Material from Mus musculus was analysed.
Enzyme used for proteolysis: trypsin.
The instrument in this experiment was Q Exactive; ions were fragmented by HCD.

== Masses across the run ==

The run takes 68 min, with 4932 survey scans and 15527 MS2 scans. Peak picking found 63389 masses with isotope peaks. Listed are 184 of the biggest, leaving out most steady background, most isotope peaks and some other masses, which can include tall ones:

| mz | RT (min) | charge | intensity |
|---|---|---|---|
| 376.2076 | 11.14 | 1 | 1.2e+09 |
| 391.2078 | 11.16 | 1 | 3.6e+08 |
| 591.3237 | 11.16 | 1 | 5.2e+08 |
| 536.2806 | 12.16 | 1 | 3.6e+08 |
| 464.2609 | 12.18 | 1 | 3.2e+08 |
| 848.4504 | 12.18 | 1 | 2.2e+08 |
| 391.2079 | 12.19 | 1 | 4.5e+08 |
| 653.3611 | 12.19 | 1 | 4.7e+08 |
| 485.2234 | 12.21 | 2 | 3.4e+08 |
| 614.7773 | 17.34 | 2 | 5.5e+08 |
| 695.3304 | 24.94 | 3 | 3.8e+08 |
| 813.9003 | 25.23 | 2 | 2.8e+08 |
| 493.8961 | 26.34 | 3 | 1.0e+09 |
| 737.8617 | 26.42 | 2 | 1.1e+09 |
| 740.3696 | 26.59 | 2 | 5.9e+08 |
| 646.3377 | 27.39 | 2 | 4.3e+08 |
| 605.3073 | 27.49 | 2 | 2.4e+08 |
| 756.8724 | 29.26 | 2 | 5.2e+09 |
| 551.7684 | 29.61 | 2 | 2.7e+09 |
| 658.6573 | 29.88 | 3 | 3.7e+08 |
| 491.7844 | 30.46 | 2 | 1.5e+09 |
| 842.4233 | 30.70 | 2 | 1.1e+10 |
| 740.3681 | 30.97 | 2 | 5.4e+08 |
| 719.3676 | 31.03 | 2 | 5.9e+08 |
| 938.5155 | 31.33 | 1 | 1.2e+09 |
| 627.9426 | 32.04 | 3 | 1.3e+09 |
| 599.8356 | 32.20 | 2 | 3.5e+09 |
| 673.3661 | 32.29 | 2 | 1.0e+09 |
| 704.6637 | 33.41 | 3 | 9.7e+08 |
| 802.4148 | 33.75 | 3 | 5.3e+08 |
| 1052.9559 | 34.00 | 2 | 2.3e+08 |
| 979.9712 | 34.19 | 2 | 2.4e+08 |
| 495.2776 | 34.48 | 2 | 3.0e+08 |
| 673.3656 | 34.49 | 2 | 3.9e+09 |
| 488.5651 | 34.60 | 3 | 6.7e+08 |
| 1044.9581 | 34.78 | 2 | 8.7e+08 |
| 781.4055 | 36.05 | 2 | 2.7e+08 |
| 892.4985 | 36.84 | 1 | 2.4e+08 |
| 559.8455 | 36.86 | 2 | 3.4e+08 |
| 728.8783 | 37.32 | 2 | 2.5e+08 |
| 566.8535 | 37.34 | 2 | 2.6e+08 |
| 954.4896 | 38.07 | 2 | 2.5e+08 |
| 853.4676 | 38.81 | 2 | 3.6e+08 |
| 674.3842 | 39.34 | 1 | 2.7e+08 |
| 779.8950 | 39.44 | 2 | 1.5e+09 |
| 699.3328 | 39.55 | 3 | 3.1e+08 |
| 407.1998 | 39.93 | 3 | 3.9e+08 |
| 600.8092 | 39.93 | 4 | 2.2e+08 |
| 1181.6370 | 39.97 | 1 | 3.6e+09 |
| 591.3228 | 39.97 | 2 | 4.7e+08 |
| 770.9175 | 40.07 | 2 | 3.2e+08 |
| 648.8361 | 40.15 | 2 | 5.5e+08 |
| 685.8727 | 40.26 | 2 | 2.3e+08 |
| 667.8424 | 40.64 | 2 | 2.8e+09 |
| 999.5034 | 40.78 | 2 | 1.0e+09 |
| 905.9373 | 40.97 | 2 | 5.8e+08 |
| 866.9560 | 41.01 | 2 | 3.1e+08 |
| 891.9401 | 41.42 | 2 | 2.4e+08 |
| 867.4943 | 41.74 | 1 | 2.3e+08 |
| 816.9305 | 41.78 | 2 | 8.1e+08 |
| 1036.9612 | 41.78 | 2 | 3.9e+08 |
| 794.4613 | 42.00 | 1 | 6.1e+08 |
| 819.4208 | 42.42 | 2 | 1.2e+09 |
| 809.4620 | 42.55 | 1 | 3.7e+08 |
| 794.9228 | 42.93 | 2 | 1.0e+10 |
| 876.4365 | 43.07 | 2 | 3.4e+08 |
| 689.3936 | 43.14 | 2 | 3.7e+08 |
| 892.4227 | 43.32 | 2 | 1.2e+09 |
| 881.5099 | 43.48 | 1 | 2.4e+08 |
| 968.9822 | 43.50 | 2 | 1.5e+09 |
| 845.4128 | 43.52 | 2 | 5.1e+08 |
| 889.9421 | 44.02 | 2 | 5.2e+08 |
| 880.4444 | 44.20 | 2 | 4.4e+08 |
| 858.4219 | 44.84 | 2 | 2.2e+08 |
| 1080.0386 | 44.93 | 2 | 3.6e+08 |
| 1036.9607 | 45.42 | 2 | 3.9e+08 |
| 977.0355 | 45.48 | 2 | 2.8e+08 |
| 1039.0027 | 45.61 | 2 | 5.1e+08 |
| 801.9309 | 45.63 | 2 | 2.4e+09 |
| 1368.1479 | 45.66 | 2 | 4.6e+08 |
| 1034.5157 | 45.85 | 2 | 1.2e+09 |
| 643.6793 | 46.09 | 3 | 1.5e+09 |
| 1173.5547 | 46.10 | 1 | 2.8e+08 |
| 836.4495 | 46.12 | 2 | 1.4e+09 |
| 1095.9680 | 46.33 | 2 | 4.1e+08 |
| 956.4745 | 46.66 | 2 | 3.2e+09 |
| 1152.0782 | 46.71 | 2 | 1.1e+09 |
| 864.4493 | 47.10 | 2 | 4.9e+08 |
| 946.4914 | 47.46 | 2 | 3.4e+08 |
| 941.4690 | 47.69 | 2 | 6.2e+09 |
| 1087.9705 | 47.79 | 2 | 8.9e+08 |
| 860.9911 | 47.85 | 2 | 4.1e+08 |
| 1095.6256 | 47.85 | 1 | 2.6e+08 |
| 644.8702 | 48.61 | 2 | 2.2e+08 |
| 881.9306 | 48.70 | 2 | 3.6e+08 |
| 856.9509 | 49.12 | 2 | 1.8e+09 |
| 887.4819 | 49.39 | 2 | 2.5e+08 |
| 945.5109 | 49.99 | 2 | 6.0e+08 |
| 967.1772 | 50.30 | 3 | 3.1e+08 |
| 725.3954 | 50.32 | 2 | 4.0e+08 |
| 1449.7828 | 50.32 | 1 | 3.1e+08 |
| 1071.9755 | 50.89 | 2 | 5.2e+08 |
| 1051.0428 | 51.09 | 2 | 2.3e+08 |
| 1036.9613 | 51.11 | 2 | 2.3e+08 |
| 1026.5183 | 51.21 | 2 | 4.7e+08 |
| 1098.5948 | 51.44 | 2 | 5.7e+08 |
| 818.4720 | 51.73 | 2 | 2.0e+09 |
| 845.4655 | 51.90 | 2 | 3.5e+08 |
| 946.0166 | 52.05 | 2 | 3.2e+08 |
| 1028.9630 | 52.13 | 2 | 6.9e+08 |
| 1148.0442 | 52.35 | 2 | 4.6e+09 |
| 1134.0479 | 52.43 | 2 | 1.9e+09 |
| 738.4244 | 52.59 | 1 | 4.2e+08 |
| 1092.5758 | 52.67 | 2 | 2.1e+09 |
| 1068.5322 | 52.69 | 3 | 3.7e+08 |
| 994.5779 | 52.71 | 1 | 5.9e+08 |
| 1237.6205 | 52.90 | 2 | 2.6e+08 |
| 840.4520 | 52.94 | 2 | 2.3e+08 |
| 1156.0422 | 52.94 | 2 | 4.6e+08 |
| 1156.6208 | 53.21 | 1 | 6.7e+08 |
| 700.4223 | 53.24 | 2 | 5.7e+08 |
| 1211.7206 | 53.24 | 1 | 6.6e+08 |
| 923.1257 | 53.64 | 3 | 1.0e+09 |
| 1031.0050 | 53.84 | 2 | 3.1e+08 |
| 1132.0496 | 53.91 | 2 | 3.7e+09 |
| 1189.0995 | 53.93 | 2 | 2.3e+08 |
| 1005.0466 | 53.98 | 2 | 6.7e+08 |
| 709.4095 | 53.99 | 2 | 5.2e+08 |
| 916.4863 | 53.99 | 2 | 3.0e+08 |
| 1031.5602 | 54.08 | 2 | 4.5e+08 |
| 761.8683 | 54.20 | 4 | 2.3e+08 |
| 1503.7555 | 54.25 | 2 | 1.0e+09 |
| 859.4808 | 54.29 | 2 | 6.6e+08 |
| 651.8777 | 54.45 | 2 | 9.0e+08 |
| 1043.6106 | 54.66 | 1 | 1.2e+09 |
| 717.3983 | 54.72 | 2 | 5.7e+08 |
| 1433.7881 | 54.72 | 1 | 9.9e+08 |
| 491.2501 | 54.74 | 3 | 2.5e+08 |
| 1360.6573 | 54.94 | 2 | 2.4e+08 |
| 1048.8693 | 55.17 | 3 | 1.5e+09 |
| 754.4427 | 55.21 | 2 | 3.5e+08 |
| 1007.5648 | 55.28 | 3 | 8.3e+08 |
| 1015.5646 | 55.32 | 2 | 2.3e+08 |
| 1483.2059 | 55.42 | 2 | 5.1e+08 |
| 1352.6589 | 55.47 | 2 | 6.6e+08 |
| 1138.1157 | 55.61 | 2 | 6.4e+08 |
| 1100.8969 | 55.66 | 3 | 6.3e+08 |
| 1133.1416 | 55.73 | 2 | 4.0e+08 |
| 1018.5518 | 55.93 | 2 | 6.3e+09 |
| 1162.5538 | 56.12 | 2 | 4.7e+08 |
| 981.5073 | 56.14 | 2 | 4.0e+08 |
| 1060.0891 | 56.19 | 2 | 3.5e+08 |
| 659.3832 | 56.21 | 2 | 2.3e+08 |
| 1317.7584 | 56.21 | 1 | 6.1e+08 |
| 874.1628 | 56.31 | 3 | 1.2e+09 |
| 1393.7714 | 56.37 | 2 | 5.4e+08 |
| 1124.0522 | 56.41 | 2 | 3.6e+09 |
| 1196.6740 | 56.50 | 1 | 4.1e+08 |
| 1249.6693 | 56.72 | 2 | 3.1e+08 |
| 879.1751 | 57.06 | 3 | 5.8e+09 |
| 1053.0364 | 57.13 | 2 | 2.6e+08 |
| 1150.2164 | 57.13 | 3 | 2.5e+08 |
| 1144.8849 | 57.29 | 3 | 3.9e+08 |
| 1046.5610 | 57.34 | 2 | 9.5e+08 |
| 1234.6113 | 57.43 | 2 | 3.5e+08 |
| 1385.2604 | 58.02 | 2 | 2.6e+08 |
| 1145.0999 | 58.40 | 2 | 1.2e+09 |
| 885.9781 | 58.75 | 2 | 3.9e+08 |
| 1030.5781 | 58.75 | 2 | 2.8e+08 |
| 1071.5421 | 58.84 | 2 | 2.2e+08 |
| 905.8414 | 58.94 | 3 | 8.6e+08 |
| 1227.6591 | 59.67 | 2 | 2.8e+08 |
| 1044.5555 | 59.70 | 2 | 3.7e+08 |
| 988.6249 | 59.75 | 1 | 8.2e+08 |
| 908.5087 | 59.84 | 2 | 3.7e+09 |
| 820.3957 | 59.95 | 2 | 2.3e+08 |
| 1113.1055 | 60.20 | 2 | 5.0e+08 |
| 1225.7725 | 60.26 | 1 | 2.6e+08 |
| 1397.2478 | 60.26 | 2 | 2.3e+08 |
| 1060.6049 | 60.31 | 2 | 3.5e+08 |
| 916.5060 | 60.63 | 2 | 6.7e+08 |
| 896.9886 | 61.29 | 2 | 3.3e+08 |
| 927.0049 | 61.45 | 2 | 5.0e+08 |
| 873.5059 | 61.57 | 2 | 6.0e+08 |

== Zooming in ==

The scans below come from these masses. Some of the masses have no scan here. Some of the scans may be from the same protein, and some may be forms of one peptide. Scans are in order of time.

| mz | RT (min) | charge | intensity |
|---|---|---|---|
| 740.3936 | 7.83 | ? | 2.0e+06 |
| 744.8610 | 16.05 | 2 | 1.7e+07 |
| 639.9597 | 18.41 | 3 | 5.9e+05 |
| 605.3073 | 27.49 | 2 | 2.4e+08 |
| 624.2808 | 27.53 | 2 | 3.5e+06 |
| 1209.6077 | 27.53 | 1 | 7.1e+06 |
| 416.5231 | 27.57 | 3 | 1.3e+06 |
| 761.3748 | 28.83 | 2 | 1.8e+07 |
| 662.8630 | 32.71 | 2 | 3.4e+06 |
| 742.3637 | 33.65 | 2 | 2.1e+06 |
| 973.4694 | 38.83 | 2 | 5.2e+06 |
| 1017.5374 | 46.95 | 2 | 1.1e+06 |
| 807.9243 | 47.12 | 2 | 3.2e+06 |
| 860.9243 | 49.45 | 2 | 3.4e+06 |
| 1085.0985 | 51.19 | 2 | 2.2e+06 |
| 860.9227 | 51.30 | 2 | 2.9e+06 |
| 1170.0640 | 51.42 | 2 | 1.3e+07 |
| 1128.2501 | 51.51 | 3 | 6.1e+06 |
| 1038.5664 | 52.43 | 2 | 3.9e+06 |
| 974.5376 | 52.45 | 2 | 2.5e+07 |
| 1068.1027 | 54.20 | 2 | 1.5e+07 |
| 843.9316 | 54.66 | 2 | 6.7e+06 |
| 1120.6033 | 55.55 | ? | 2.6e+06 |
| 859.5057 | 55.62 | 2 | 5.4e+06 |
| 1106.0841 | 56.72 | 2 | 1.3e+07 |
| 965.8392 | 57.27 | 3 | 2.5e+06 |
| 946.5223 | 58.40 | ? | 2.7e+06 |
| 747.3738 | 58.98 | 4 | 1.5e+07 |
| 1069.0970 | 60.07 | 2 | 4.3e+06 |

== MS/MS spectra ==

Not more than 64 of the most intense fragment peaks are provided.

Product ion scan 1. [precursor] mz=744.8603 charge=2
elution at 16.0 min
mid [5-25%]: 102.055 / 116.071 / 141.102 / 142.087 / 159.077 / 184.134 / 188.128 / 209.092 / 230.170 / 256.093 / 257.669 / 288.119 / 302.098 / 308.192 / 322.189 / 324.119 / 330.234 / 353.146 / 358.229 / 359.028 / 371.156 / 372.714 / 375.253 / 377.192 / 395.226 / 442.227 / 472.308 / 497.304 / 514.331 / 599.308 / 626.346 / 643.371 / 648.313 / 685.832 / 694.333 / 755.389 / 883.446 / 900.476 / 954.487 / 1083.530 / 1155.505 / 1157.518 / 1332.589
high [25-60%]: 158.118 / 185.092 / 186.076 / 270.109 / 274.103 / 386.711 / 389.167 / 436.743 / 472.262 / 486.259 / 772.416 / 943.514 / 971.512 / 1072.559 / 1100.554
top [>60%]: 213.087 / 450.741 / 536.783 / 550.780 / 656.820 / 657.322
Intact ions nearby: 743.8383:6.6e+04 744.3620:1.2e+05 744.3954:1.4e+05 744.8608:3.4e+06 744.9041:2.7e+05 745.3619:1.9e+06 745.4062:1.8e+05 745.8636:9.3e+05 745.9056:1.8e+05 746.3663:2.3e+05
Best candidate: [TMT6plex]-QREEQAEPDGT
Probability: 0.99
Competing matches: nothing close
Annotation: 550.78 b7++, 213.09 internal PD, 450.74 b5++, 657.32 b9++ isotope, 656.82 b9++, 389.17 y4, 1072.56 a7, 1100.55 b7, 486.26 b6++, 270.11 internal PDG, 185.09 internal PD-CO, 943.51 a6, 772.42 b4, 274.10 y3-H2O, 971.51 b6, 371.16 y4-H2O, 900.48 b5, 883.45 b5-NH3, 755.39 b4-NH3, 626.35 b3-NH3, 159.08 y2-H2O, 230.17 intact tag, 358.23 b1, 954.49 b6-NH3, 599.31 b8++, 102.06 y1-H2O, 1083.53 b7-NH3, 497.30 b2-NH3, 442.23 b5-NH3++, 648.31 b9-NH3++, 514.33 b2, 643.37 b3, 330.23 a1

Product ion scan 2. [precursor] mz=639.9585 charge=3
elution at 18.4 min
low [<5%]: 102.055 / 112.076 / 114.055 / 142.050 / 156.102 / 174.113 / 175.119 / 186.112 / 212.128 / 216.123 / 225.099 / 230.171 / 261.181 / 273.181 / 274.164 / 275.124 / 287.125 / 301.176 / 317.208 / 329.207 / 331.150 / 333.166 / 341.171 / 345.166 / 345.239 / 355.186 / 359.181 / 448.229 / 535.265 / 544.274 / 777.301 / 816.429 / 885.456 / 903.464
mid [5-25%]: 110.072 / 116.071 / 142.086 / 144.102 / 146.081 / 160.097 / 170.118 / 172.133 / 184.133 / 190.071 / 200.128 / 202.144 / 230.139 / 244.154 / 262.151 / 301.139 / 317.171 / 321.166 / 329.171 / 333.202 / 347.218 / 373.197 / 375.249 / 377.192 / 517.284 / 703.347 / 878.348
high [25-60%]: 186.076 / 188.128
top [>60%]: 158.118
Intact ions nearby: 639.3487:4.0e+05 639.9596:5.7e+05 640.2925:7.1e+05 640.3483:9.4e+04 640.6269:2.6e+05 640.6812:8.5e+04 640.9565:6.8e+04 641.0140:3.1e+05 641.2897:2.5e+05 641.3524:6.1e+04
Best candidate: [TMT6plex]-TGEADLSHTSSD[Dehydrated]DESR
Probability: 0.15
Competing matches: [TMT6plex]-TGEADLSHTSSDD[Dehydrated]ESR (0.15); something unlisted (0.70)
Annotation (top candidate): 110.07 imm. H, 703.35 b5, 262.15 y2, 517.28 b3, 878.35 y8, 230.17 intact tag, 885.46 b7-H2O, 777.30 y7, 903.46 b7, 102.06 imm. E, 816.43 b6, 175.12 y1

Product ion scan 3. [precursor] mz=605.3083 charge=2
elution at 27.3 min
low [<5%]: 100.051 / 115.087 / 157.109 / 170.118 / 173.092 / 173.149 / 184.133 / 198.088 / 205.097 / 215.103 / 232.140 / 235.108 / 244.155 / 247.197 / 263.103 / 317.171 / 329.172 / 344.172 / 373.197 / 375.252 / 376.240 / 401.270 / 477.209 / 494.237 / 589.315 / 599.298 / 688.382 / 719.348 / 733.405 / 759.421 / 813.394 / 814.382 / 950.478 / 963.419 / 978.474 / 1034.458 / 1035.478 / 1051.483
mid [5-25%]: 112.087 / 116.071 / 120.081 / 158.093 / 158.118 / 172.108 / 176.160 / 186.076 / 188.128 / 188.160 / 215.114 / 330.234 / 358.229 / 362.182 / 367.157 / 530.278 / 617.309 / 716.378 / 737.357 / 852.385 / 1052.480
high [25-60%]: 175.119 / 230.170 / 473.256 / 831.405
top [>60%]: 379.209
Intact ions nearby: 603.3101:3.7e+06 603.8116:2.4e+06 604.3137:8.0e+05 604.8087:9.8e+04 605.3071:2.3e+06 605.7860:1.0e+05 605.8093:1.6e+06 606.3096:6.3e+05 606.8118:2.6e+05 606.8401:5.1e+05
Best candidate: [TMT6plex]-QDGSVDFGR
Probability: 0.99
Competing matches: nothing close
Annotation: 379.21 y3, 175.12 y1, 831.41 b6, 473.26 b2, 230.17 intact tag, 120.08 imm. F, 158.09 y1-NH3, 737.36 y7, 617.31 b4, 358.23 b1, 215.11 y2-NH3, 330.23 a1, 362.18 y3-NH3, 112.09 imm. R-NH3, 530.28 b3, 716.38 b5, 852.39 y8, 688.38 a5, 589.32 a4, 599.30 b4-H2O, 235.11 internal DF-CO, 232.14 y2, 205.10 internal FG, 494.24 y4, 477.21 y4-NH3, 157.11 y1-H2O, 813.39 b6-H2O, 719.35 y7-H2O, 215.10 internal VD, 263.10 internal DF, 950.48 a7, 978.47 b7, 814.38 b6-NH3

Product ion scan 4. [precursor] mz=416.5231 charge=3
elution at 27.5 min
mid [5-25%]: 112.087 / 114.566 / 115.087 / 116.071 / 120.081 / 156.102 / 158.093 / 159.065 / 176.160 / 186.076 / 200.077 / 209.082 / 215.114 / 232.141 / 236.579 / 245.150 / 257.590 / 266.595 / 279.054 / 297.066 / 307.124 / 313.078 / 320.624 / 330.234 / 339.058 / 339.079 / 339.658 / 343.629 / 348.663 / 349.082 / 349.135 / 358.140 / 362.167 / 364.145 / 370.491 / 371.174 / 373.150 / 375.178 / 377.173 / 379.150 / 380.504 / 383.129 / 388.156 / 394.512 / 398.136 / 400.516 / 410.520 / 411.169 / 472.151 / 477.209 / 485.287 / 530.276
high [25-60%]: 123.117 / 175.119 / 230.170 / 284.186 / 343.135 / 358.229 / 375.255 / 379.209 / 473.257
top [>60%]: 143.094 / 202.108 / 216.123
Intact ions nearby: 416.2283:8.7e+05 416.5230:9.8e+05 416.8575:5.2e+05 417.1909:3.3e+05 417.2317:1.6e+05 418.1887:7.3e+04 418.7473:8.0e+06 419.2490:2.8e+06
Against scan 3, this peptide measures about 37.95 Da heavier. Recurring here: that scan's b1, b2, b3, y1, y2 and y3.
Best candidate: [TMT6plex]-QDGSVDFGR, carrying a calcium ion in place of two protons (+37.947 Da) at an undetermined site
Probability: 0.90
Competing matches: nothing close
Annotation: 473.26 b2, 230.17 intact tag, 379.21 y3, 175.12 y1, 358.23 b1, 112.09 imm. R-NH3, 158.09 y1-NH3, 330.23 a1, 257.59 y4-H2O++, 120.08 imm. F, 232.14 y2, 388.16 y7++, 266.60 y4++, 215.11 y2-NH3, 379.15 y7-H2O++, 410.52 parent-H2O+++, 307.12 y5-H2O++, 530.28 b3

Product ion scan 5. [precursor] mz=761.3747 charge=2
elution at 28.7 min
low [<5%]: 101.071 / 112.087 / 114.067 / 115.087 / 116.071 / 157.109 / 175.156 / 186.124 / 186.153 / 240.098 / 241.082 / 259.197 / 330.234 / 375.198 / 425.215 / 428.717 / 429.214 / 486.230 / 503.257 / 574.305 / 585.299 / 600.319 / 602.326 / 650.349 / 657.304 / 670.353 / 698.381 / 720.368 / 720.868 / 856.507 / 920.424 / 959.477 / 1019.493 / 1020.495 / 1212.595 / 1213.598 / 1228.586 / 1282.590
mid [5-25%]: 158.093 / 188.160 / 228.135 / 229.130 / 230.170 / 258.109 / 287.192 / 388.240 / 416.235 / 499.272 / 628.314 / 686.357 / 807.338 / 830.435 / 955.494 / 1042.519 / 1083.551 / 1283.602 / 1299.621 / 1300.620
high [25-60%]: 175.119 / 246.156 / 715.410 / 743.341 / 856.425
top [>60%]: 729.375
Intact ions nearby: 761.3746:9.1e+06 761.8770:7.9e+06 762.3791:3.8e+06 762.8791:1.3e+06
Best candidate: [TMT6plex]-GEM[Oxidation]EDIVQEAR
Probability: 0.99
Competing matches: nothing close
Annotation: 729.38 parent-CH4SO++, 246.16 y2, 743.34 b5-CH4SO, 715.41 y6, 175.12 y1, 856.43 b6-CH4SO, 230.17 intact tag, 416.24 b2, 388.24 a2, 158.09 y1-NH3, 955.49 b7-CH4SO, 229.13 y2-NH3, 287.19 b1, 1042.52 y9-CH4SO, 807.34 b5, 628.31 b4-CH4SO, 499.27 b3-CH4SO, 830.44 y7, 1083.55 b8-CH4SO, 503.26 y4, 1213.60 b9-CH4SO isotope, 959.48 y8, 112.09 imm. R-NH3, 259.20 a1, 920.42 b6, 486.23 y4-NH3, 602.33 y5, 1212.60 b9-CH4SO, 157.11 y1-H2O, 375.20 y3, 698.38 y6-NH3, 101.07 imm. Q, 585.30 y5-NH3, 1019.49 b7

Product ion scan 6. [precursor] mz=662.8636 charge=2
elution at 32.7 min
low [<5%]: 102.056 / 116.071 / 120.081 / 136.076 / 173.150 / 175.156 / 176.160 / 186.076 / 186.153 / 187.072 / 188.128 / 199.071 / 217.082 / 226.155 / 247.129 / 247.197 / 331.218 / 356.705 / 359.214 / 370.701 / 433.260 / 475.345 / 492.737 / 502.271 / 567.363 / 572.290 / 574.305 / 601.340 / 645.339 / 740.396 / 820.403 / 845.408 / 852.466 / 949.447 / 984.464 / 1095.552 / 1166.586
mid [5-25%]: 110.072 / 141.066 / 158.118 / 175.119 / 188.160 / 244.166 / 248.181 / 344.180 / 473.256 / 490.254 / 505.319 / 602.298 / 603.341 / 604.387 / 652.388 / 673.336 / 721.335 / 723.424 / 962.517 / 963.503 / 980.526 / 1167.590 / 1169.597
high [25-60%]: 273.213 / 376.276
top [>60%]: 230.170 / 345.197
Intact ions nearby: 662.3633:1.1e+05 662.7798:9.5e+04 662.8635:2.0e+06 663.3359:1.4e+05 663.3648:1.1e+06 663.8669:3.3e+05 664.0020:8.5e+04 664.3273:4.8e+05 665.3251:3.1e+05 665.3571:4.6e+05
Best candidate: [TMT6plex]-N[Deamidated]QEAFEK[TMT6plex]
Probability: 0.99
Competing matches: nothing close
Annotation: 345.20 b1, 230.17 intact tag, 376.28 y1, 980.53 y6, 963.50 y6-NH3, 505.32 y2, 723.42 y4, 652.39 y3, 473.26 b2, 602.30 b3, 673.34 b4, 962.52 y6-H2O, 949.45 b6, 852.47 y5, 820.40 b5, 120.08 imm. F, 102.06 imm. E, 574.31 a3, 645.34 a4

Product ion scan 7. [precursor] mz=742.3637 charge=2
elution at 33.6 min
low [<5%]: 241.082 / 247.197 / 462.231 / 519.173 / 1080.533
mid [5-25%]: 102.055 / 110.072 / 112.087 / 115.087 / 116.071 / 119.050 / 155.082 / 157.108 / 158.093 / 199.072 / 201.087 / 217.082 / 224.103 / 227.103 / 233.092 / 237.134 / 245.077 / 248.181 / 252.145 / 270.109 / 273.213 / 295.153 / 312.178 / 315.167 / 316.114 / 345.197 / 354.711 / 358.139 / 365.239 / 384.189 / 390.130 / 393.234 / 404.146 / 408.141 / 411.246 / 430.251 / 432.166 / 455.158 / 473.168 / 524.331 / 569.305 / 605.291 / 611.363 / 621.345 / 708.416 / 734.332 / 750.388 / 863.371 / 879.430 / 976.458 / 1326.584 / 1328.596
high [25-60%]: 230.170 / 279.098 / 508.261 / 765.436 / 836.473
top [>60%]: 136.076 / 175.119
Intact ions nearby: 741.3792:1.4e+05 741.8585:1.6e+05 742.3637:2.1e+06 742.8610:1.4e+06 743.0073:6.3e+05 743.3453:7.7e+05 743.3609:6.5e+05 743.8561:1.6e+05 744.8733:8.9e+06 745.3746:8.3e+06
Best candidate: [TMT6plex]-YDIEEE[Methyl]GTER
Probability: 0.85
Competing matches: something unlisted (0.15)
Annotation: 136.08 imm. Y, 175.12 y1, 508.26 b2, 230.17 intact tag, 976.46 y8, 750.39 b4, 621.35 b3, 158.09 y1-NH3, 879.43 b5, 393.23 b1, 734.33 y6, 605.29 y5, 102.06 imm. E, 365.24 a1, 112.09 imm. R-NH3, 157.11 y1-H2O, 863.37 y7, 462.23 y4

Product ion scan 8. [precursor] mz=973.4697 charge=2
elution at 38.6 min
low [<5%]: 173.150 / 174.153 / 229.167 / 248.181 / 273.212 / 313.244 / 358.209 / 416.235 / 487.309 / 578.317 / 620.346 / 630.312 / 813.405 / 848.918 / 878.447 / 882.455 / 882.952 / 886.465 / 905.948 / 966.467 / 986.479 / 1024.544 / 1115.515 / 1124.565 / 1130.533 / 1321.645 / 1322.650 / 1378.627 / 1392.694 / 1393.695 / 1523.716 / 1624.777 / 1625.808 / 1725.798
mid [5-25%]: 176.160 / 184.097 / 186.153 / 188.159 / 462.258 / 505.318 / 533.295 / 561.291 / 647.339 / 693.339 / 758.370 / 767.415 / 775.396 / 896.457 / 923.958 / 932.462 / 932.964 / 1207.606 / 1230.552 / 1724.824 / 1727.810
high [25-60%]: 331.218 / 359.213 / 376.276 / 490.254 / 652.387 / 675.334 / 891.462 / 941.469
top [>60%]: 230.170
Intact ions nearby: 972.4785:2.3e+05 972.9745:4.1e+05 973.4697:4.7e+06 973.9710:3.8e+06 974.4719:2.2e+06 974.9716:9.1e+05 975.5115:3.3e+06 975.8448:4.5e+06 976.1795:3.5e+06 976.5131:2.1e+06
Best candidate: [TMT6plex]-EMANM[Oxidation]K[Succinyl]EDFEK[TMT6plex]
Probability: 0.90
Competing matches: nothing close
Annotation: 230.17 intact tag, 652.39 y3, 359.21 b1, 376.28 y1, 941.47 parent-CH4SO++, 490.25 b2, 675.33 b4, 331.22 a1, 561.29 b3, 505.32 y2, 462.26 a2, 647.34 a4, 896.46 y5, 767.42 y4, 1230.55 b8-CH4SO, 758.37 b5-CH4SO, 533.30 a3, 1207.61 y7-CH4SO, 878.45 y5-H2O, 1124.57 y6, 1523.72 y10-CH4SO, 986.48 b6-CH4SO, 487.31 y2-H2O, 1322.65 y8-CH4SO isotope, 1321.65 y8-CH4SO, 1393.70 y9-CH4SO isotope, 1392.69 y9-CH4SO

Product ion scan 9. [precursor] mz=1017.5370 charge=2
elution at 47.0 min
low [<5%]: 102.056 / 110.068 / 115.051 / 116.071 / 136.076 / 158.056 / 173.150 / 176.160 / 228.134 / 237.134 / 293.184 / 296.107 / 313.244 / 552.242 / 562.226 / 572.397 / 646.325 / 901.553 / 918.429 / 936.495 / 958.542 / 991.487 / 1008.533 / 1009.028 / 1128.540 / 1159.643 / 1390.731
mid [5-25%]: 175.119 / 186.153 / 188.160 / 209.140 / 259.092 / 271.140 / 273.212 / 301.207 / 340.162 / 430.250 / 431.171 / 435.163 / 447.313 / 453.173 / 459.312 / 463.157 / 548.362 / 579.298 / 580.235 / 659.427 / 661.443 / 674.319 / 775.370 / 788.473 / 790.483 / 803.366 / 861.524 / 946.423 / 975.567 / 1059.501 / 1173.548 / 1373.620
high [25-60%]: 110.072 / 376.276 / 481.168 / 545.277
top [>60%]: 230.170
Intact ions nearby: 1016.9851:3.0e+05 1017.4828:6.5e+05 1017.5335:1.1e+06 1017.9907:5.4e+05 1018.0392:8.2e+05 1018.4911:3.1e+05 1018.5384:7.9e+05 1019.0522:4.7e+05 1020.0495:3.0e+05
Best candidate: [TMT6plex]-AEDEEE[Methyl]INAELTAK[TMT6plex]
Probability: 0.90
Competing matches: nothing close
Annotation: 230.17 intact tag, 376.28 y1, 545.28 b3, 946.42 b6, 447.31 y2, 301.21 b1, 548.36 y3, 803.37 b5, 273.21 a1, 661.44 y4, 430.25 b2, 975.57 y7, 1059.50 b7, 674.32 b4, 775.37 a5, 1173.55 b8, 1373.62 b10, 790.48 y5, 861.52 y6, 1009.03 parent-NH3++, 958.54 y7-NH3, 646.33 a4, 918.43 a6, 102.06 imm. E, 1008.53 parent-H2O++

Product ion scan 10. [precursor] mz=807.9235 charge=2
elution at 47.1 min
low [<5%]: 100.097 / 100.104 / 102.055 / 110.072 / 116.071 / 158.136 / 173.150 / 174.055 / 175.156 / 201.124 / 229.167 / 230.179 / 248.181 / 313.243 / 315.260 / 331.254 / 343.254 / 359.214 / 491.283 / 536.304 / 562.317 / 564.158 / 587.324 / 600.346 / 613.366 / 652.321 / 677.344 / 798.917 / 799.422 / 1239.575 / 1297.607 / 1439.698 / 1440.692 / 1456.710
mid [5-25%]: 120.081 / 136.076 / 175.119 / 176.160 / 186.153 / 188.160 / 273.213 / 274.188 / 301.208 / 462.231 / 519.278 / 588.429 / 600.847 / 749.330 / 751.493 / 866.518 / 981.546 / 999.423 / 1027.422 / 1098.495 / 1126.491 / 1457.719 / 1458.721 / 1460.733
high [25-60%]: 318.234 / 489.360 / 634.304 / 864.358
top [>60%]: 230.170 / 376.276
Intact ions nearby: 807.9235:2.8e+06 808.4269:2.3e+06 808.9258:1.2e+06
Best candidate: [TMT6plex]-AW[Dioxidation]DDDYVLK[TMT6plex]
Probability: 0.90
Competing matches: nothing close
Annotation: 230.17 intact tag, 376.28 y1, 864.36 b5, 489.36 y2, 634.30 b3, 751.49 y4, 749.33 b4, 1027.42 b6, 273.21 a1, 1126.49 b7, 301.21 b1, 136.08 imm. Y, 588.43 y3, 866.52 y5, 1098.50 a7, 519.28 b2, 981.55 y6, 999.42 a6, 1297.61 y8-NH3, 1239.58 b8, 799.42 parent-H2O++ isotope, 798.92 parent-H2O++, 564.16 internal W[Dioxidation]DDD

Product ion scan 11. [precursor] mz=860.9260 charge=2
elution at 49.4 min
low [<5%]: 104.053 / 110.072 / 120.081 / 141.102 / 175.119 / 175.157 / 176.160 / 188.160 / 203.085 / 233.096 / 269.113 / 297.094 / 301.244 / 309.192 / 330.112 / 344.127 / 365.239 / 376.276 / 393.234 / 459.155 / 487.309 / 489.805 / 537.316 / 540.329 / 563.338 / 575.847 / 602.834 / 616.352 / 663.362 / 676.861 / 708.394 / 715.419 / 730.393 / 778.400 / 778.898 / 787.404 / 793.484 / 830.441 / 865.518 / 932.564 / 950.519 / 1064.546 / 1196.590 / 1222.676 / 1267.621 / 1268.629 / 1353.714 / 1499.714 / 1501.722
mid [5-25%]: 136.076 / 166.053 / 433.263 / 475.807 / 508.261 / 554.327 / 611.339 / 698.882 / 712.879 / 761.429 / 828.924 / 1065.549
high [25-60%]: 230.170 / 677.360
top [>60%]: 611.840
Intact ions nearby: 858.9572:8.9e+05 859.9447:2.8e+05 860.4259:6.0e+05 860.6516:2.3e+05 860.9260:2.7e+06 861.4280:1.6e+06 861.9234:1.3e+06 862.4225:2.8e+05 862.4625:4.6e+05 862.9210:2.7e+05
Best candidate: [TMT6plex]-YDK[TMT6plex]IEDMAMM[Oxidation]
Probability: 0.98
Competing matches: nothing close
Annotation: 611.84 b6++, 230.17 intact tag, 677.36 b7++, 508.26 b2, 712.88 b8++, 166.05 y1, 554.33 b5++, 828.92 parent-CH4SO++, 136.08 imm. Y, 715.42 internal DK[TMT6plex]IE, 365.24 a1, 1222.68 b6, 393.23 b1, 104.05 imm. M, 297.09 y2, 778.90 b9++ isotope, 233.10 y2-CH4SO, 602.83 b6-H2O++, 865.52 b3, 778.40 b9++, 1353.71 b7, 203.09 internal MA

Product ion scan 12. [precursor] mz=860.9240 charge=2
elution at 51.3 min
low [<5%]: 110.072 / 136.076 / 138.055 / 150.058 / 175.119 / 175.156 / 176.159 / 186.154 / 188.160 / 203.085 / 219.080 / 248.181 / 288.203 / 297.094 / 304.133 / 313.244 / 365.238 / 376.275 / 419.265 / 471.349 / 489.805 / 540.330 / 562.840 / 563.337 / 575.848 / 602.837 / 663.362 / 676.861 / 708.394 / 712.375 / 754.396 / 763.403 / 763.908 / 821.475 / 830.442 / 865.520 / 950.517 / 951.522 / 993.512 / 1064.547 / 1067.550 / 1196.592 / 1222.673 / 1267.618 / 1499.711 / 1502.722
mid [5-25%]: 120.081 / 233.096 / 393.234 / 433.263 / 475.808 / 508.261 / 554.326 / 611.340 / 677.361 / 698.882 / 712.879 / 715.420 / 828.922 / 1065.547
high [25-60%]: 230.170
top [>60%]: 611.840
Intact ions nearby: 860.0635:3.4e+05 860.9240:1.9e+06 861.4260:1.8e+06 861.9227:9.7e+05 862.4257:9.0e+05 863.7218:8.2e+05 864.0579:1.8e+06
The same precursor as scan 11, but 2 min later. A modification may sit on another residue here, which would move the fragments between the two sites. Shared peaks include scan 11's b2, b3, b5++, b6, b6++, b7++, b8++ and y2.
Best candidate: [TMT6plex]-YDK[TMT6plex]IEDMAM[Oxidation]M
Probability: 0.98
Competing matches: nothing close
Annotation: 611.84 b6++, 230.17 intact tag, 508.26 b2, 677.36 b7++, 712.88 b8++, 554.33 b5++, 828.92 parent-CH4SO++, 393.23 b1, 715.42 internal DK[TMT6plex]IE, 233.10 y2-CH4SO, 1222.67 b6, 365.24 a1, 297.09 y2, 602.84 b6-H2O++, 136.08 imm. Y, 150.06 y1, 203.09 internal MA, 219.08 internal AM[Oxidation], 865.52 b3, 304.13 y3-CH4SO, 471.35 internal K[TMT6plex]I

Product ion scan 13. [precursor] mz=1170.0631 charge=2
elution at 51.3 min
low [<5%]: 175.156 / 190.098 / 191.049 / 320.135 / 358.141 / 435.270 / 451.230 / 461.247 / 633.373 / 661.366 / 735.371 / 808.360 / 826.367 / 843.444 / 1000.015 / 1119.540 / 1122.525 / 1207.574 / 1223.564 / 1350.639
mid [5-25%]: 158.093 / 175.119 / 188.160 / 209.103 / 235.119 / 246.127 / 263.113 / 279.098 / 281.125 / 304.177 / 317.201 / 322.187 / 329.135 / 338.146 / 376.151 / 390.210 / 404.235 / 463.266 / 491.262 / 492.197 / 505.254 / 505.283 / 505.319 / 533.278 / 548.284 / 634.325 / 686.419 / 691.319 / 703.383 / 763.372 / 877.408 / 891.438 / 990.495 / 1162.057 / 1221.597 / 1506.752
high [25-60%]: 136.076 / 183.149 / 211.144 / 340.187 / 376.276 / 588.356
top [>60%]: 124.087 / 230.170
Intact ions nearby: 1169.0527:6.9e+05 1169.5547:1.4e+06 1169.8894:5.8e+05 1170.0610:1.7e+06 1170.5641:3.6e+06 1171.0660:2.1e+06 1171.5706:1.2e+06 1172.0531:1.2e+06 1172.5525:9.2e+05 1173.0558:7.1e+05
Best candidate: [TMT6plex]-SSETENIESLETVGEC[Carbamidomethyl]LGR
Probability: 0.99
Competing matches: nothing close
Annotation: 230.17 intact tag, 533.28 b3, 877.41 b6, 175.12 y1, 317.20 b1, 891.44 y8, 763.37 b5, 990.50 b7, 505.25 y4, 691.32 y6, 634.33 b4, 505.28 a3, 158.09 y1-NH3, 404.24 b2, 1119.54 b8, 735.37 a5

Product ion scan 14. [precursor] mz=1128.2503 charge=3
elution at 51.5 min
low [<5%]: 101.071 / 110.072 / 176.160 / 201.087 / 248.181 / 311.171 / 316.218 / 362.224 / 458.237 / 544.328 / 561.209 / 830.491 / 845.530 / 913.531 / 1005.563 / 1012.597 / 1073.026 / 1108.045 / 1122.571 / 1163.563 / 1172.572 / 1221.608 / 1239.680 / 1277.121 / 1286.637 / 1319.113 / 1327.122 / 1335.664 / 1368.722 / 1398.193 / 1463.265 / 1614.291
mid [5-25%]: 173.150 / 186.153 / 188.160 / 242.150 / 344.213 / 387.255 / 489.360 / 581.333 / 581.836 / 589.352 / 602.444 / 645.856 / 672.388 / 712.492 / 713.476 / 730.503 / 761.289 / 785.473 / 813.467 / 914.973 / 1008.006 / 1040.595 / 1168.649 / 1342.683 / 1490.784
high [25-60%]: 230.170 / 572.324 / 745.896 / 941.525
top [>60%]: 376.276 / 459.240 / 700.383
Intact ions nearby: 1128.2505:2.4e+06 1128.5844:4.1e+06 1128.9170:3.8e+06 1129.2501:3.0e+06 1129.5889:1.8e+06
Best candidate: [TMT6plex]-NDLQLQVQAEADGLAD[Dehydrated]AEERC[Carbamidomethyl]DQLIK[TMT6plex]
Probability: 0.75
Competing matches: [TMT6plex]-NDLQLQVQAEAD[Dehydrated]GLADAEERC[Carbamidomethyl]DQLIK[TMT6plex] (0.10); something unlisted (0.15)
Annotation (top candidate): 459.24 b2, 376.28 y1, 700.38 b4, 230.17 intact tag, 572.32 b3, 941.53 b6, 745.90 y10++, 813.47 b5, 344.21 b1, 730.50 y4, 489.36 y2, 645.86 y8++, 1040.60 b7, 672.39 a4, 242.15 internal LQ, 713.48 y4-NH3, 602.44 y3, 581.84 y7++ isotope, 1008.01 y16++, 581.33 y7++, 712.49 y4-H2O, 1168.65 b8, 914.97 y14++, 1490.78 y10, 785.47 a5, 1005.56 y6, 544.33 a3, 913.53 a6, 316.22 a1, 1163.56 y19-NH3++, 1368.72 b10, 1221.61 y20++, 1327.12 b22++, 1122.57 parent-NH3+++, 561.21 internal ERC[Carbamidomethyl]D, 845.53 y5, 1277.12 y21-NH3++, 1108.05 y18++, 201.09 internal AE, 101.07 imm. Q, 1012.60 a7, 1239.68 b9

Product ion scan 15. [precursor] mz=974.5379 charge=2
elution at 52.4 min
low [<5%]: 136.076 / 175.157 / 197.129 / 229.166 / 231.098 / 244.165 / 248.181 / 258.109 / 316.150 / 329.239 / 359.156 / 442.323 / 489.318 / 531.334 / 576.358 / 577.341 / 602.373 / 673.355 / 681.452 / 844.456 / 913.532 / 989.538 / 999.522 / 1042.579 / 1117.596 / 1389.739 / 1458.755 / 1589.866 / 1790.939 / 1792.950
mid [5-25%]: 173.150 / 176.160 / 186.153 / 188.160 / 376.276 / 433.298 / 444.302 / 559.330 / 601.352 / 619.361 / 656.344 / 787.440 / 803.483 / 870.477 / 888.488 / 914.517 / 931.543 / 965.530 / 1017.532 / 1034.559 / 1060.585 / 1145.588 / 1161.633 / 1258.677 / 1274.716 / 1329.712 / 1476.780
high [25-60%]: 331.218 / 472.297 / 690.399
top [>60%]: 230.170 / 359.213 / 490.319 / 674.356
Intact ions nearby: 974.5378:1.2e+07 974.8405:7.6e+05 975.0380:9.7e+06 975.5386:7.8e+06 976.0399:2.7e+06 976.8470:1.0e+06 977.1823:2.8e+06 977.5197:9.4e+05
Best candidate: [TMT6plex]-EISDLTEQIAEGGK[TMT6plex]
Probability: 0.99
Competing matches: nothing close
Annotation: 674.36 b4, 230.17 intact tag, 359.21 b1, 490.32 y3, 690.40 y5, 331.22 a1, 472.30 b2, 619.36 y4, 376.28 y1, 433.30 y2, 787.44 b5, 559.33 b3, 1145.59 b8, 803.48 y6, 444.30 a2, 1017.53 b7, 888.49 b6, 931.54 y7, 1274.72 y10, 1161.63 y9, 870.48 b6-H2O, 914.52 y7-NH3, 1258.68 b9, 1060.59 y8, 656.34 b4-H2O, 601.35 y4-H2O, 965.53 parent-H2O++, 1329.71 b10, 1476.78 y12, 1117.60 a8, 999.52 b7-H2O, 1458.76 b11, 913.53 y7-H2O, 989.54 a7, 1389.74 y11, 531.33 a3, 359.16 internal TEQ, 316.15 internal ISD, 1042.58 y8-H2O, 1589.87 y13, 231.10 internal TE, 258.11 internal EQ

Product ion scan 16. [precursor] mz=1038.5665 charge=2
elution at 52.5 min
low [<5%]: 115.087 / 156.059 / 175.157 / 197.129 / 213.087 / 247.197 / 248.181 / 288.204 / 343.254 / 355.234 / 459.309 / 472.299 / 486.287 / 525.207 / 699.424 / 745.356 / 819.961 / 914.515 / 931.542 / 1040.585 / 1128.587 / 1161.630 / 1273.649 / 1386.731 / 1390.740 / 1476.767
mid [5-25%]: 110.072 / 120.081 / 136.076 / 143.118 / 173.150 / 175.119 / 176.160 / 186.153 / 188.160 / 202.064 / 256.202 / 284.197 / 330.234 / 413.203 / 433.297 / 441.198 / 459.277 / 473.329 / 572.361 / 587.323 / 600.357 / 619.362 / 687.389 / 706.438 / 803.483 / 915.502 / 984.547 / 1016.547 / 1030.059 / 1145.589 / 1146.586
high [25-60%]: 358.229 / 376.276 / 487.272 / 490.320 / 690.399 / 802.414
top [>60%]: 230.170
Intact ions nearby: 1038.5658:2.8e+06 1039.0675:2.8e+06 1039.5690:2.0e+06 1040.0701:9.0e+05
Compared with scan 15, the neutral mass is about 128.06 Da heavier. The two peak together, so the shorter may have broken off the longer in the ion source. Recurring here: scan 15's y2, y3, y4, y5, y6, y7, y9 and y12. Moved by the same mass: that scan's b1 to 487.27 (b2 here), b2 to 600.36 (b3 here), b3 to 687.39 (b4 here), b4 to 802.41 (b5 here), b5 to 915.50 (b6 here).
Best candidate: [TMT6plex]-QEISDLTEQIAEGGK[TMT6plex]
Probability: 0.99
Competing matches: nothing close
Annotation: 230.17 intact tag, 487.27 b2, 490.32 y3, 802.41 b5, 358.23 b1, 376.28 y1, 690.40 y5, 600.36 b3, 330.23 a1, 459.28 a2, 619.36 y4, 915.50 b6, 433.30 y2, 687.39 b4, 803.48 y6, 1030.06 parent-NH3++, 1146.59 b8 isotope, 572.36 a3, 1016.55 b7, 1145.59 b8, 1161.63 y9, 914.52 y7-NH3, 1273.65 b9, 931.54 y7, 1476.77 y12, 1386.73 b10

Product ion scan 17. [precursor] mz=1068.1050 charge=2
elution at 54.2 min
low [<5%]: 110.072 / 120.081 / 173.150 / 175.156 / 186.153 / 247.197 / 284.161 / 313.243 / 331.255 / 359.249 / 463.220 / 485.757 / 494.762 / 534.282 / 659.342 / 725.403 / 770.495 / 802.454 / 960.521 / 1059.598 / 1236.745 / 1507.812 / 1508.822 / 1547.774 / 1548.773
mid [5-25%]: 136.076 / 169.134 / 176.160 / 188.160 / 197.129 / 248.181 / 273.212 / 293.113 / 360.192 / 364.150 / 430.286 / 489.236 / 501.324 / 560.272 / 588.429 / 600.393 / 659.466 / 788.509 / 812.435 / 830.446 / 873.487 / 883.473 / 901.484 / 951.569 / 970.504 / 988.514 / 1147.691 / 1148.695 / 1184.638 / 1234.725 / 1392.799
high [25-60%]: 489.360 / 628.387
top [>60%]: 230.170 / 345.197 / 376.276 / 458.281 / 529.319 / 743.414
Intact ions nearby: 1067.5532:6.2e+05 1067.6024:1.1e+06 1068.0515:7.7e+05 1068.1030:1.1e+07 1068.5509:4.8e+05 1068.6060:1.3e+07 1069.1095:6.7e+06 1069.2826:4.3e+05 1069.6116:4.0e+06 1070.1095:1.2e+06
Best candidate: [TMT6plex]-DLAVDSASPVYQ[Deamidated]AVIK[TMT6plex]
Probability: 0.99
Competing matches: nothing close
Annotation: 345.20 b1, 529.32 b3, 376.28 y1, 743.41 b5, 458.28 b2, 230.17 intact tag, 489.36 y2, 628.39 b4, 988.51 b8, 659.47 y4, 430.29 a2, 830.45 b6, 588.43 y3, 970.50 b8-H2O, 901.48 b7, 501.32 a3, 951.57 y6, 883.47 b7-H2O, 1148.70 y8 isotope, 1147.69 y8, 169.13 internal PV-CO, 136.08 imm. Y, 197.13 internal PV, 600.39 a4, 788.51 y5, 293.11 internal YQ[Deamidated], 489.24 internal PVYQ[Deamidated], 1234.73 y9, 364.15 internal YQ[Deamidated]A, 812.44 b6-H2O, 560.27 internal PVYQ[Deamidated]A, 1392.80 y11, 360.19 internal PVY, 1184.64 b10, 873.49 a7, 1508.82 y12 isotope, 659.34 internal PVYQ[Deamidated]AV, 802.45 a6, 960.52 a8, 284.16 internal SPV, 1507.81 y12, 1059.60 parent-NH3++, 1548.77 b13 isotope, 1547.77 b13, 463.22 internal VYQ[Deamidated]A, 725.40 b5-H2O, 359.25 y1-NH3

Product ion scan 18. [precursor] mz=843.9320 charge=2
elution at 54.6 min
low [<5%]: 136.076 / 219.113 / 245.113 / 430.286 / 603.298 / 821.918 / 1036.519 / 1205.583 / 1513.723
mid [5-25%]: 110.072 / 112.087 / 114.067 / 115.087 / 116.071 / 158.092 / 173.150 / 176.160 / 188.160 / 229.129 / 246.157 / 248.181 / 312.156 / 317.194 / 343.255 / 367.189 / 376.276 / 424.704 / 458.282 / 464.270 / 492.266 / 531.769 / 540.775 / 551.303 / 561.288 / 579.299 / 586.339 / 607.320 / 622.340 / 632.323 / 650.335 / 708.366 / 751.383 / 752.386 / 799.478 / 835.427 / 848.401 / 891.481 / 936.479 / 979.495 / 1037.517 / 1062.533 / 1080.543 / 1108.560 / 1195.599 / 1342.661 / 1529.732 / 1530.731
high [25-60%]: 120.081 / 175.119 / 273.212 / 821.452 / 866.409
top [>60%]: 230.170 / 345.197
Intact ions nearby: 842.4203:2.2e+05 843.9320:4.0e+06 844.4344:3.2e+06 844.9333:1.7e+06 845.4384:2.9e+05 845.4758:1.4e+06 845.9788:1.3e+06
Best candidate: [TMT6plex]-DFSATDLTE[Methyl]FAAR
Probability: 0.90
Competing matches: nothing close
Annotation: 345.20 b1, 230.17 intact tag, 866.41 b6, 821.45 y7, 175.12 y1, 120.08 imm. F, 579.30 b3, 492.27 b2, 1342.66 y12, 1062.53 b8-H2O, 158.09 y1-NH3, 650.34 b4, 551.30 a3, 1195.60 y11, 979.50 b7, 1080.54 b8, 229.13 y2-NH3, 1037.52 y9, 607.32 y5, 561.29 b3-H2O, 708.37 y6, 751.38 b5, 1108.56 y10, 317.19 y3, 936.48 y8, 632.32 b4-H2O, 246.16 y2, 848.40 b6-H2O, 112.09 imm. R-NH3, 622.34 a4, 1205.58 b9-H2O, 245.11 internal TE[Methyl], 219.11 internal FA

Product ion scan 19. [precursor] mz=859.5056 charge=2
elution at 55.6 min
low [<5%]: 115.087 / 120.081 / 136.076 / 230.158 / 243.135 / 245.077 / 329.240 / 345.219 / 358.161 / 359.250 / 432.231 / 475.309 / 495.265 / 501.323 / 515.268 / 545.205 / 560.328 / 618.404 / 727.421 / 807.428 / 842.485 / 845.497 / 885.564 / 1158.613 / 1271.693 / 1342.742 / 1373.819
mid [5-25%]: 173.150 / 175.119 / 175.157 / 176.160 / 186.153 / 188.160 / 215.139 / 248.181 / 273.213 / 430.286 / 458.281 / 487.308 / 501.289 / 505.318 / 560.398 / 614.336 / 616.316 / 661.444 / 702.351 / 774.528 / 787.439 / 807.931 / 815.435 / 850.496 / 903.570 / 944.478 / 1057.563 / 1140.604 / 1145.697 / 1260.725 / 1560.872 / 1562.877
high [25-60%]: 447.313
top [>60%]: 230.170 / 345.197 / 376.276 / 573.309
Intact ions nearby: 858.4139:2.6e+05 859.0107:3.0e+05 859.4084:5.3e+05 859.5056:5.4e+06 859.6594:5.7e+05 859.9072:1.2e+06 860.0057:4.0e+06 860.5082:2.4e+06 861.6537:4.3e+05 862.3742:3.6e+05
Best candidate: none found

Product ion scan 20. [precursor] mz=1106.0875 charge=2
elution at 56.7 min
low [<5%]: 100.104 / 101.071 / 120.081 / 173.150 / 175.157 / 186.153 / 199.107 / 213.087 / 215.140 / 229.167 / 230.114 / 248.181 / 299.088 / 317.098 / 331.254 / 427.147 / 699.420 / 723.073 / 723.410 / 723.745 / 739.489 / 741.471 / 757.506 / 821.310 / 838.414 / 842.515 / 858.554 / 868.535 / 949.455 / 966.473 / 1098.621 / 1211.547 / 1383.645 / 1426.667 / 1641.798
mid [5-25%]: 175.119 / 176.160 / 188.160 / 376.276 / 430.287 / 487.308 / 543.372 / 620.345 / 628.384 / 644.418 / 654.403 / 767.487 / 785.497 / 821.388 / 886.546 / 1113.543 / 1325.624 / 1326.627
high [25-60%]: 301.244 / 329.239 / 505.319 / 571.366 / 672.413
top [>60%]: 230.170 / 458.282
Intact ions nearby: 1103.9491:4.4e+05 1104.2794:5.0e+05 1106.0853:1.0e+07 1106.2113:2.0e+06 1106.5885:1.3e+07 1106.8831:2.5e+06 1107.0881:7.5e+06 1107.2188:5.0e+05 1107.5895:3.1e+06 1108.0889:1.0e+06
Best candidate: [TMT6plex]-VELTITPDFQW[Dioxidation]DEK[TMT6plex]
Probability: 0.90
Competing matches: nothing close
Annotation: 230.17 intact tag, 458.28 b2, 505.32 y2, 672.41 b4, 329.24 b1, 571.37 b3, 301.24 a1, 376.28 y1, 654.40 b4-H2O, 430.29 a2, 785.50 b5, 1326.63 y8 isotope, 1113.54 y6, 821.39 y4-NH3, 886.55 b6, 767.49 b5-H2O, 1325.62 y8, 543.37 a3, 644.42 a4, 487.31 y2-H2O, 620.35 y3, 213.09 internal PD, 838.41 y4, 868.54 b6-H2O, 1426.67 y9, 757.51 a5, 120.08 imm. F, 215.14 internal LT, 1098.62 b8, 858.55 a6, 966.47 y5, 821.31 internal PDFQW[Dioxidation]D, 101.07 imm. Q, 949.46 y5-NH3, 1211.55 y7-NH3, 199.11 internal TP

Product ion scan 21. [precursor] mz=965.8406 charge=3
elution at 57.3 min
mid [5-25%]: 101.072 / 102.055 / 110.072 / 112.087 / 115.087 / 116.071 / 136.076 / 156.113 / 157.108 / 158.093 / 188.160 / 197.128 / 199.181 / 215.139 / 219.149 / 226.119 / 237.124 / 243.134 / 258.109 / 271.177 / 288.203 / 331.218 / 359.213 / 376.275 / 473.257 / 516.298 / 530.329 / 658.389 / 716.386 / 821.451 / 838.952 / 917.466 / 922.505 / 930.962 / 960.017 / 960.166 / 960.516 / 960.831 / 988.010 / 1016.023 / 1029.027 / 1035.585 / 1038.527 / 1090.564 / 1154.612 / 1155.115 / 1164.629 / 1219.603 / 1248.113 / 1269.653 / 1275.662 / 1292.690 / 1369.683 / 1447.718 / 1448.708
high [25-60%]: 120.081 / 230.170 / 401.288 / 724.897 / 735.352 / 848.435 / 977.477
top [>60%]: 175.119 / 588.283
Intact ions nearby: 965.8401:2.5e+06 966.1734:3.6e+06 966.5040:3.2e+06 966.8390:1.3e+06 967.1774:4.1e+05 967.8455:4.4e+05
Best candidate: [TMT6plex]-ENDFIEIELDRQELTYQELLR
Probability: 0.99
Competing matches: nothing close
Annotation: 588.28 b3, 175.12 y1, 230.17 intact tag, 724.90 y11++, 977.48 b6, 120.08 imm. F, 735.35 b4, 848.44 b5, 401.29 y3, 136.08 imm. Y, 1035.59 y8, 1155.12 y18++ isotope, 838.95 y13++, 359.21 b1, 158.09 y1-NH3, 960.52 y15++ isotope, 922.51 y7, 243.13 internal IE, 821.45 y6, 331.22 a1, 930.96 b13++, 271.18 y2-NH3, 288.20 y2, 102.06 imm. E, 1090.56 b7, 258.11 internal QE, 1154.61 y18++, 1219.60 b8, 215.14 internal LT, 473.26 b2, 1292.69 y10, 960.02 y15++, 716.39 y11-NH3++, 1248.11 b18++, 1275.66 y10-NH3, 1164.63 y9, 101.07 imm. Q, 1447.72 b10, 1029.03 b15-H2O++, 658.39 y5, 157.11 y1-H2O, 1016.02 y16-NH3++, 112.09 imm. R-NH3, 197.13 internal LT-H2O, 960.17 parent-NH3+++, 530.33 y4

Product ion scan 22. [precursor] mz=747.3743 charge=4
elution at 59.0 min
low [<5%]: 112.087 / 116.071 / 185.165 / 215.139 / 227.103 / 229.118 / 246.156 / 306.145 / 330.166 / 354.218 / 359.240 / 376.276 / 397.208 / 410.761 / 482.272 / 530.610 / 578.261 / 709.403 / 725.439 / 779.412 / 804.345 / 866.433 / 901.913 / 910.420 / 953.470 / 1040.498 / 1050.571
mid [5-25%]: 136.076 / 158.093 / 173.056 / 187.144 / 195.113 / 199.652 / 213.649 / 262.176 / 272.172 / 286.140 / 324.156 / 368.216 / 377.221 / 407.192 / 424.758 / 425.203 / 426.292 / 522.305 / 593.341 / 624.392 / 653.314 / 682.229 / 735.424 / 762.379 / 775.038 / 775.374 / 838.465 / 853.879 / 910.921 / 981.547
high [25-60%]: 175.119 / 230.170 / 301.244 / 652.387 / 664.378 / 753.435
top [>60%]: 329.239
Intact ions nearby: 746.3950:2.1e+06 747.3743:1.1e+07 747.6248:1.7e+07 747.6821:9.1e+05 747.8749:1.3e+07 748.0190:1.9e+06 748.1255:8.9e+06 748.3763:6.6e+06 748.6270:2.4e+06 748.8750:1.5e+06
Best candidate: not identified

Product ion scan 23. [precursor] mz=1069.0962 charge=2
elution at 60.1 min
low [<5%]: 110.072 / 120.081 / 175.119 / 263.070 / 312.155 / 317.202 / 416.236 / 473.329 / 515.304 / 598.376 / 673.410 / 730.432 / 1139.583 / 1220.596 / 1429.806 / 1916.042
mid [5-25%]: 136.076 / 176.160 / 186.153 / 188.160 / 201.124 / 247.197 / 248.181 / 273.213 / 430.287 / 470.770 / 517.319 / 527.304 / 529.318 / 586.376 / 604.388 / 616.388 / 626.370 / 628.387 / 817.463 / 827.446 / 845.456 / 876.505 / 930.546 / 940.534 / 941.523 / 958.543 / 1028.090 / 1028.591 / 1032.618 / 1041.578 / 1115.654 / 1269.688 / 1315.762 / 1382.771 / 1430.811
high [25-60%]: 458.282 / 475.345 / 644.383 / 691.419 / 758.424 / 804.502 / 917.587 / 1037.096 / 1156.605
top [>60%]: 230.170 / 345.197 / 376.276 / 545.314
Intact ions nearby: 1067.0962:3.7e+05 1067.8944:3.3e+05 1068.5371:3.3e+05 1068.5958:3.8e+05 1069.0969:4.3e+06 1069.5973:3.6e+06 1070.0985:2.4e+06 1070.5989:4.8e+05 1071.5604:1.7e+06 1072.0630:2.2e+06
Best candidate: [TMT6plex]-DLSVNSLM[Oxidation]DILSEVK[TMT6plex]
Probability: 0.99
Competing matches: nothing close
Annotation: 345.20 b1, 376.28 y1, 230.17 intact tag, 545.31 b3, 475.35 y2, 1037.10 parent-CH4SO++, 458.28 b2, 691.42 y4, 644.38 b4, 758.42 b5, 917.59 y6, 804.50 y5, 1156.61 b9-CH4SO, 845.46 b6, 604.39 y3, 430.29 a2, 616.39 a4, 517.32 a3, 527.30 b3-H2O, 958.54 b7, 1115.65 y8-CH4SO, 827.45 b6-H2O, 626.37 b4-H2O, 1032.62 y7, 940.53 b7-H2O, 1269.69 b10-CH4SO, 817.46 a6, 1315.76 y10-CH4SO, 586.38 y3-H2O, 930.55 a7, 1041.58 b8-CH4SO, 201.12 internal LS, 1382.77 b11-CH4SO, 941.52 b7-NH3, 730.43 a5, 263.07 internal M[Oxidation]D, 317.20 a1, 1429.81 y11-CH4SO, 1220.60 b9, 673.41 y4-H2O

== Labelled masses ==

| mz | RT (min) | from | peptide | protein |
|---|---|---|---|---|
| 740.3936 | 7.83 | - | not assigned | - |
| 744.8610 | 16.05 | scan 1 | [TMT6plex]-QREEQAEPDGT | Myh4 (or a close relative) |
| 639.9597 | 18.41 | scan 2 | [TMT6plex]-TGEADLSHTSSD[Dehydrated]DESR (only a guess) | Obscn, if the peptide is right |
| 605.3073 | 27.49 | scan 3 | [TMT6plex]-QDGSVDFGR | Fgb |
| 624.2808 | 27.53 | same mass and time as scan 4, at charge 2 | [TMT6plex]-QDGSVDFGR and a calcium ion in place of two protons (+37.947 Da), position not fixed by the fragments | Fgb |
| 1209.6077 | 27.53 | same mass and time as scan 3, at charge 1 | [TMT6plex]-QDGSVDFGR | Fgb |
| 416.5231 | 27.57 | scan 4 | [TMT6plex]-QDGSVDFGR and a calcium ion in place of two protons (+37.947 Da), position not fixed by the fragments | Fgb |
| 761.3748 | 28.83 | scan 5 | [TMT6plex]-GEM[Oxidation]EDIVQEAR | Myh4 (or a close relative) |
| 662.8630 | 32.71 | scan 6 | [TMT6plex]-N[Deamidated]QEAFEK[TMT6plex] | Obscn |
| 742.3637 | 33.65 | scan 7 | [TMT6plex]-YDIEEE[Methyl]GTER | Obscn |
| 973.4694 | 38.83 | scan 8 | [TMT6plex]-EMANM[Oxidation]K[Succinyl]EDFEK[TMT6plex] | Myh4 |
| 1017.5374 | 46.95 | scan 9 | [TMT6plex]-AEDEEE[Methyl]INAELTAK[TMT6plex] | Myh4 (or a close relative) |
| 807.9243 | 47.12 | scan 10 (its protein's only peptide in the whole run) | [TMT6plex]-AW[Dioxidation]DDDYVLK[TMT6plex] | Hectd1 (rests on one peptide) |
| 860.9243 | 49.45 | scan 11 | [TMT6plex]-YDK[TMT6plex]IEDMAMM[Oxidation] | Myh4 (or a close relative) |
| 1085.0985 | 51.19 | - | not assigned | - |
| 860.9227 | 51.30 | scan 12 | [TMT6plex]-YDK[TMT6plex]IEDMAM[Oxidation]M | Myh4 (or a close relative) |
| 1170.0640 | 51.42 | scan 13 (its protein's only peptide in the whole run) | [TMT6plex]-SSETENIESLETVGEC[Carbamidomethyl]LGR | Nes (rests on one peptide) |
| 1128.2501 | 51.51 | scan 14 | [TMT6plex]-NDLQLQVQAEADGLAD[Dehydrated]AEERC[Carbamidomethyl]DQLIK[TMT6plex] (site uncertain) | Myh4 |
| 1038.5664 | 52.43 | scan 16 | [TMT6plex]-QEISDLTEQIAEGGK[TMT6plex] | Myh4 (or a close relative) |
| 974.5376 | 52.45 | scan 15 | [TMT6plex]-EISDLTEQIAEGGK[TMT6plex] | Myh4 (or a close relative) |
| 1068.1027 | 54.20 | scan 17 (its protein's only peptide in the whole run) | [TMT6plex]-DLAVDSASPVYQ[Deamidated]AVIK[TMT6plex] | Ldb3 (rests on one peptide) |
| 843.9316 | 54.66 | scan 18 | [TMT6plex]-DFSATDLTE[Methyl]FAAR | Acaa2 |
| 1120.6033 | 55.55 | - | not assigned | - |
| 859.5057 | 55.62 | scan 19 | not assigned | - |
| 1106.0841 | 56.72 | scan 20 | [TMT6plex]-VELTITPDFQW[Dioxidation]DEK[TMT6plex] | Snrnp200 |
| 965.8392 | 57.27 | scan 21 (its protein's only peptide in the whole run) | [TMT6plex]-ENDFIEIELDRQELTYQELLR | Ankrd40 (rests on one peptide) |
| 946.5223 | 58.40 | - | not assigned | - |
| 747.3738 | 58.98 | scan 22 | not assigned | - |
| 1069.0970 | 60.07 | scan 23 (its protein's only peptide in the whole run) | [TMT6plex]-DLSVNSLM[Oxidation]DILSEVK[TMT6plex] | Uba6 (rests on one peptide) |

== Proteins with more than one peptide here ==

- Scans 1, 5, 8, 9, 11, 12, 14, 15 and 16: 8 peptides of Myosin-4 (Myh4, Q5SX39). These scans cover residues 85-94, 371-381, 852-862, 889-914, 930-943, 1511-1525 and 1743-1753 of its 1939 residues. 6 of the peptides could also come from a close relative.
- Scans 6 and 7: 2 peptides of Obscurin (Obscn, A2AAJ9). These scans cover residues 376-385 and 6723-6729 of its 8886 residues. Scan 2 may belong here too.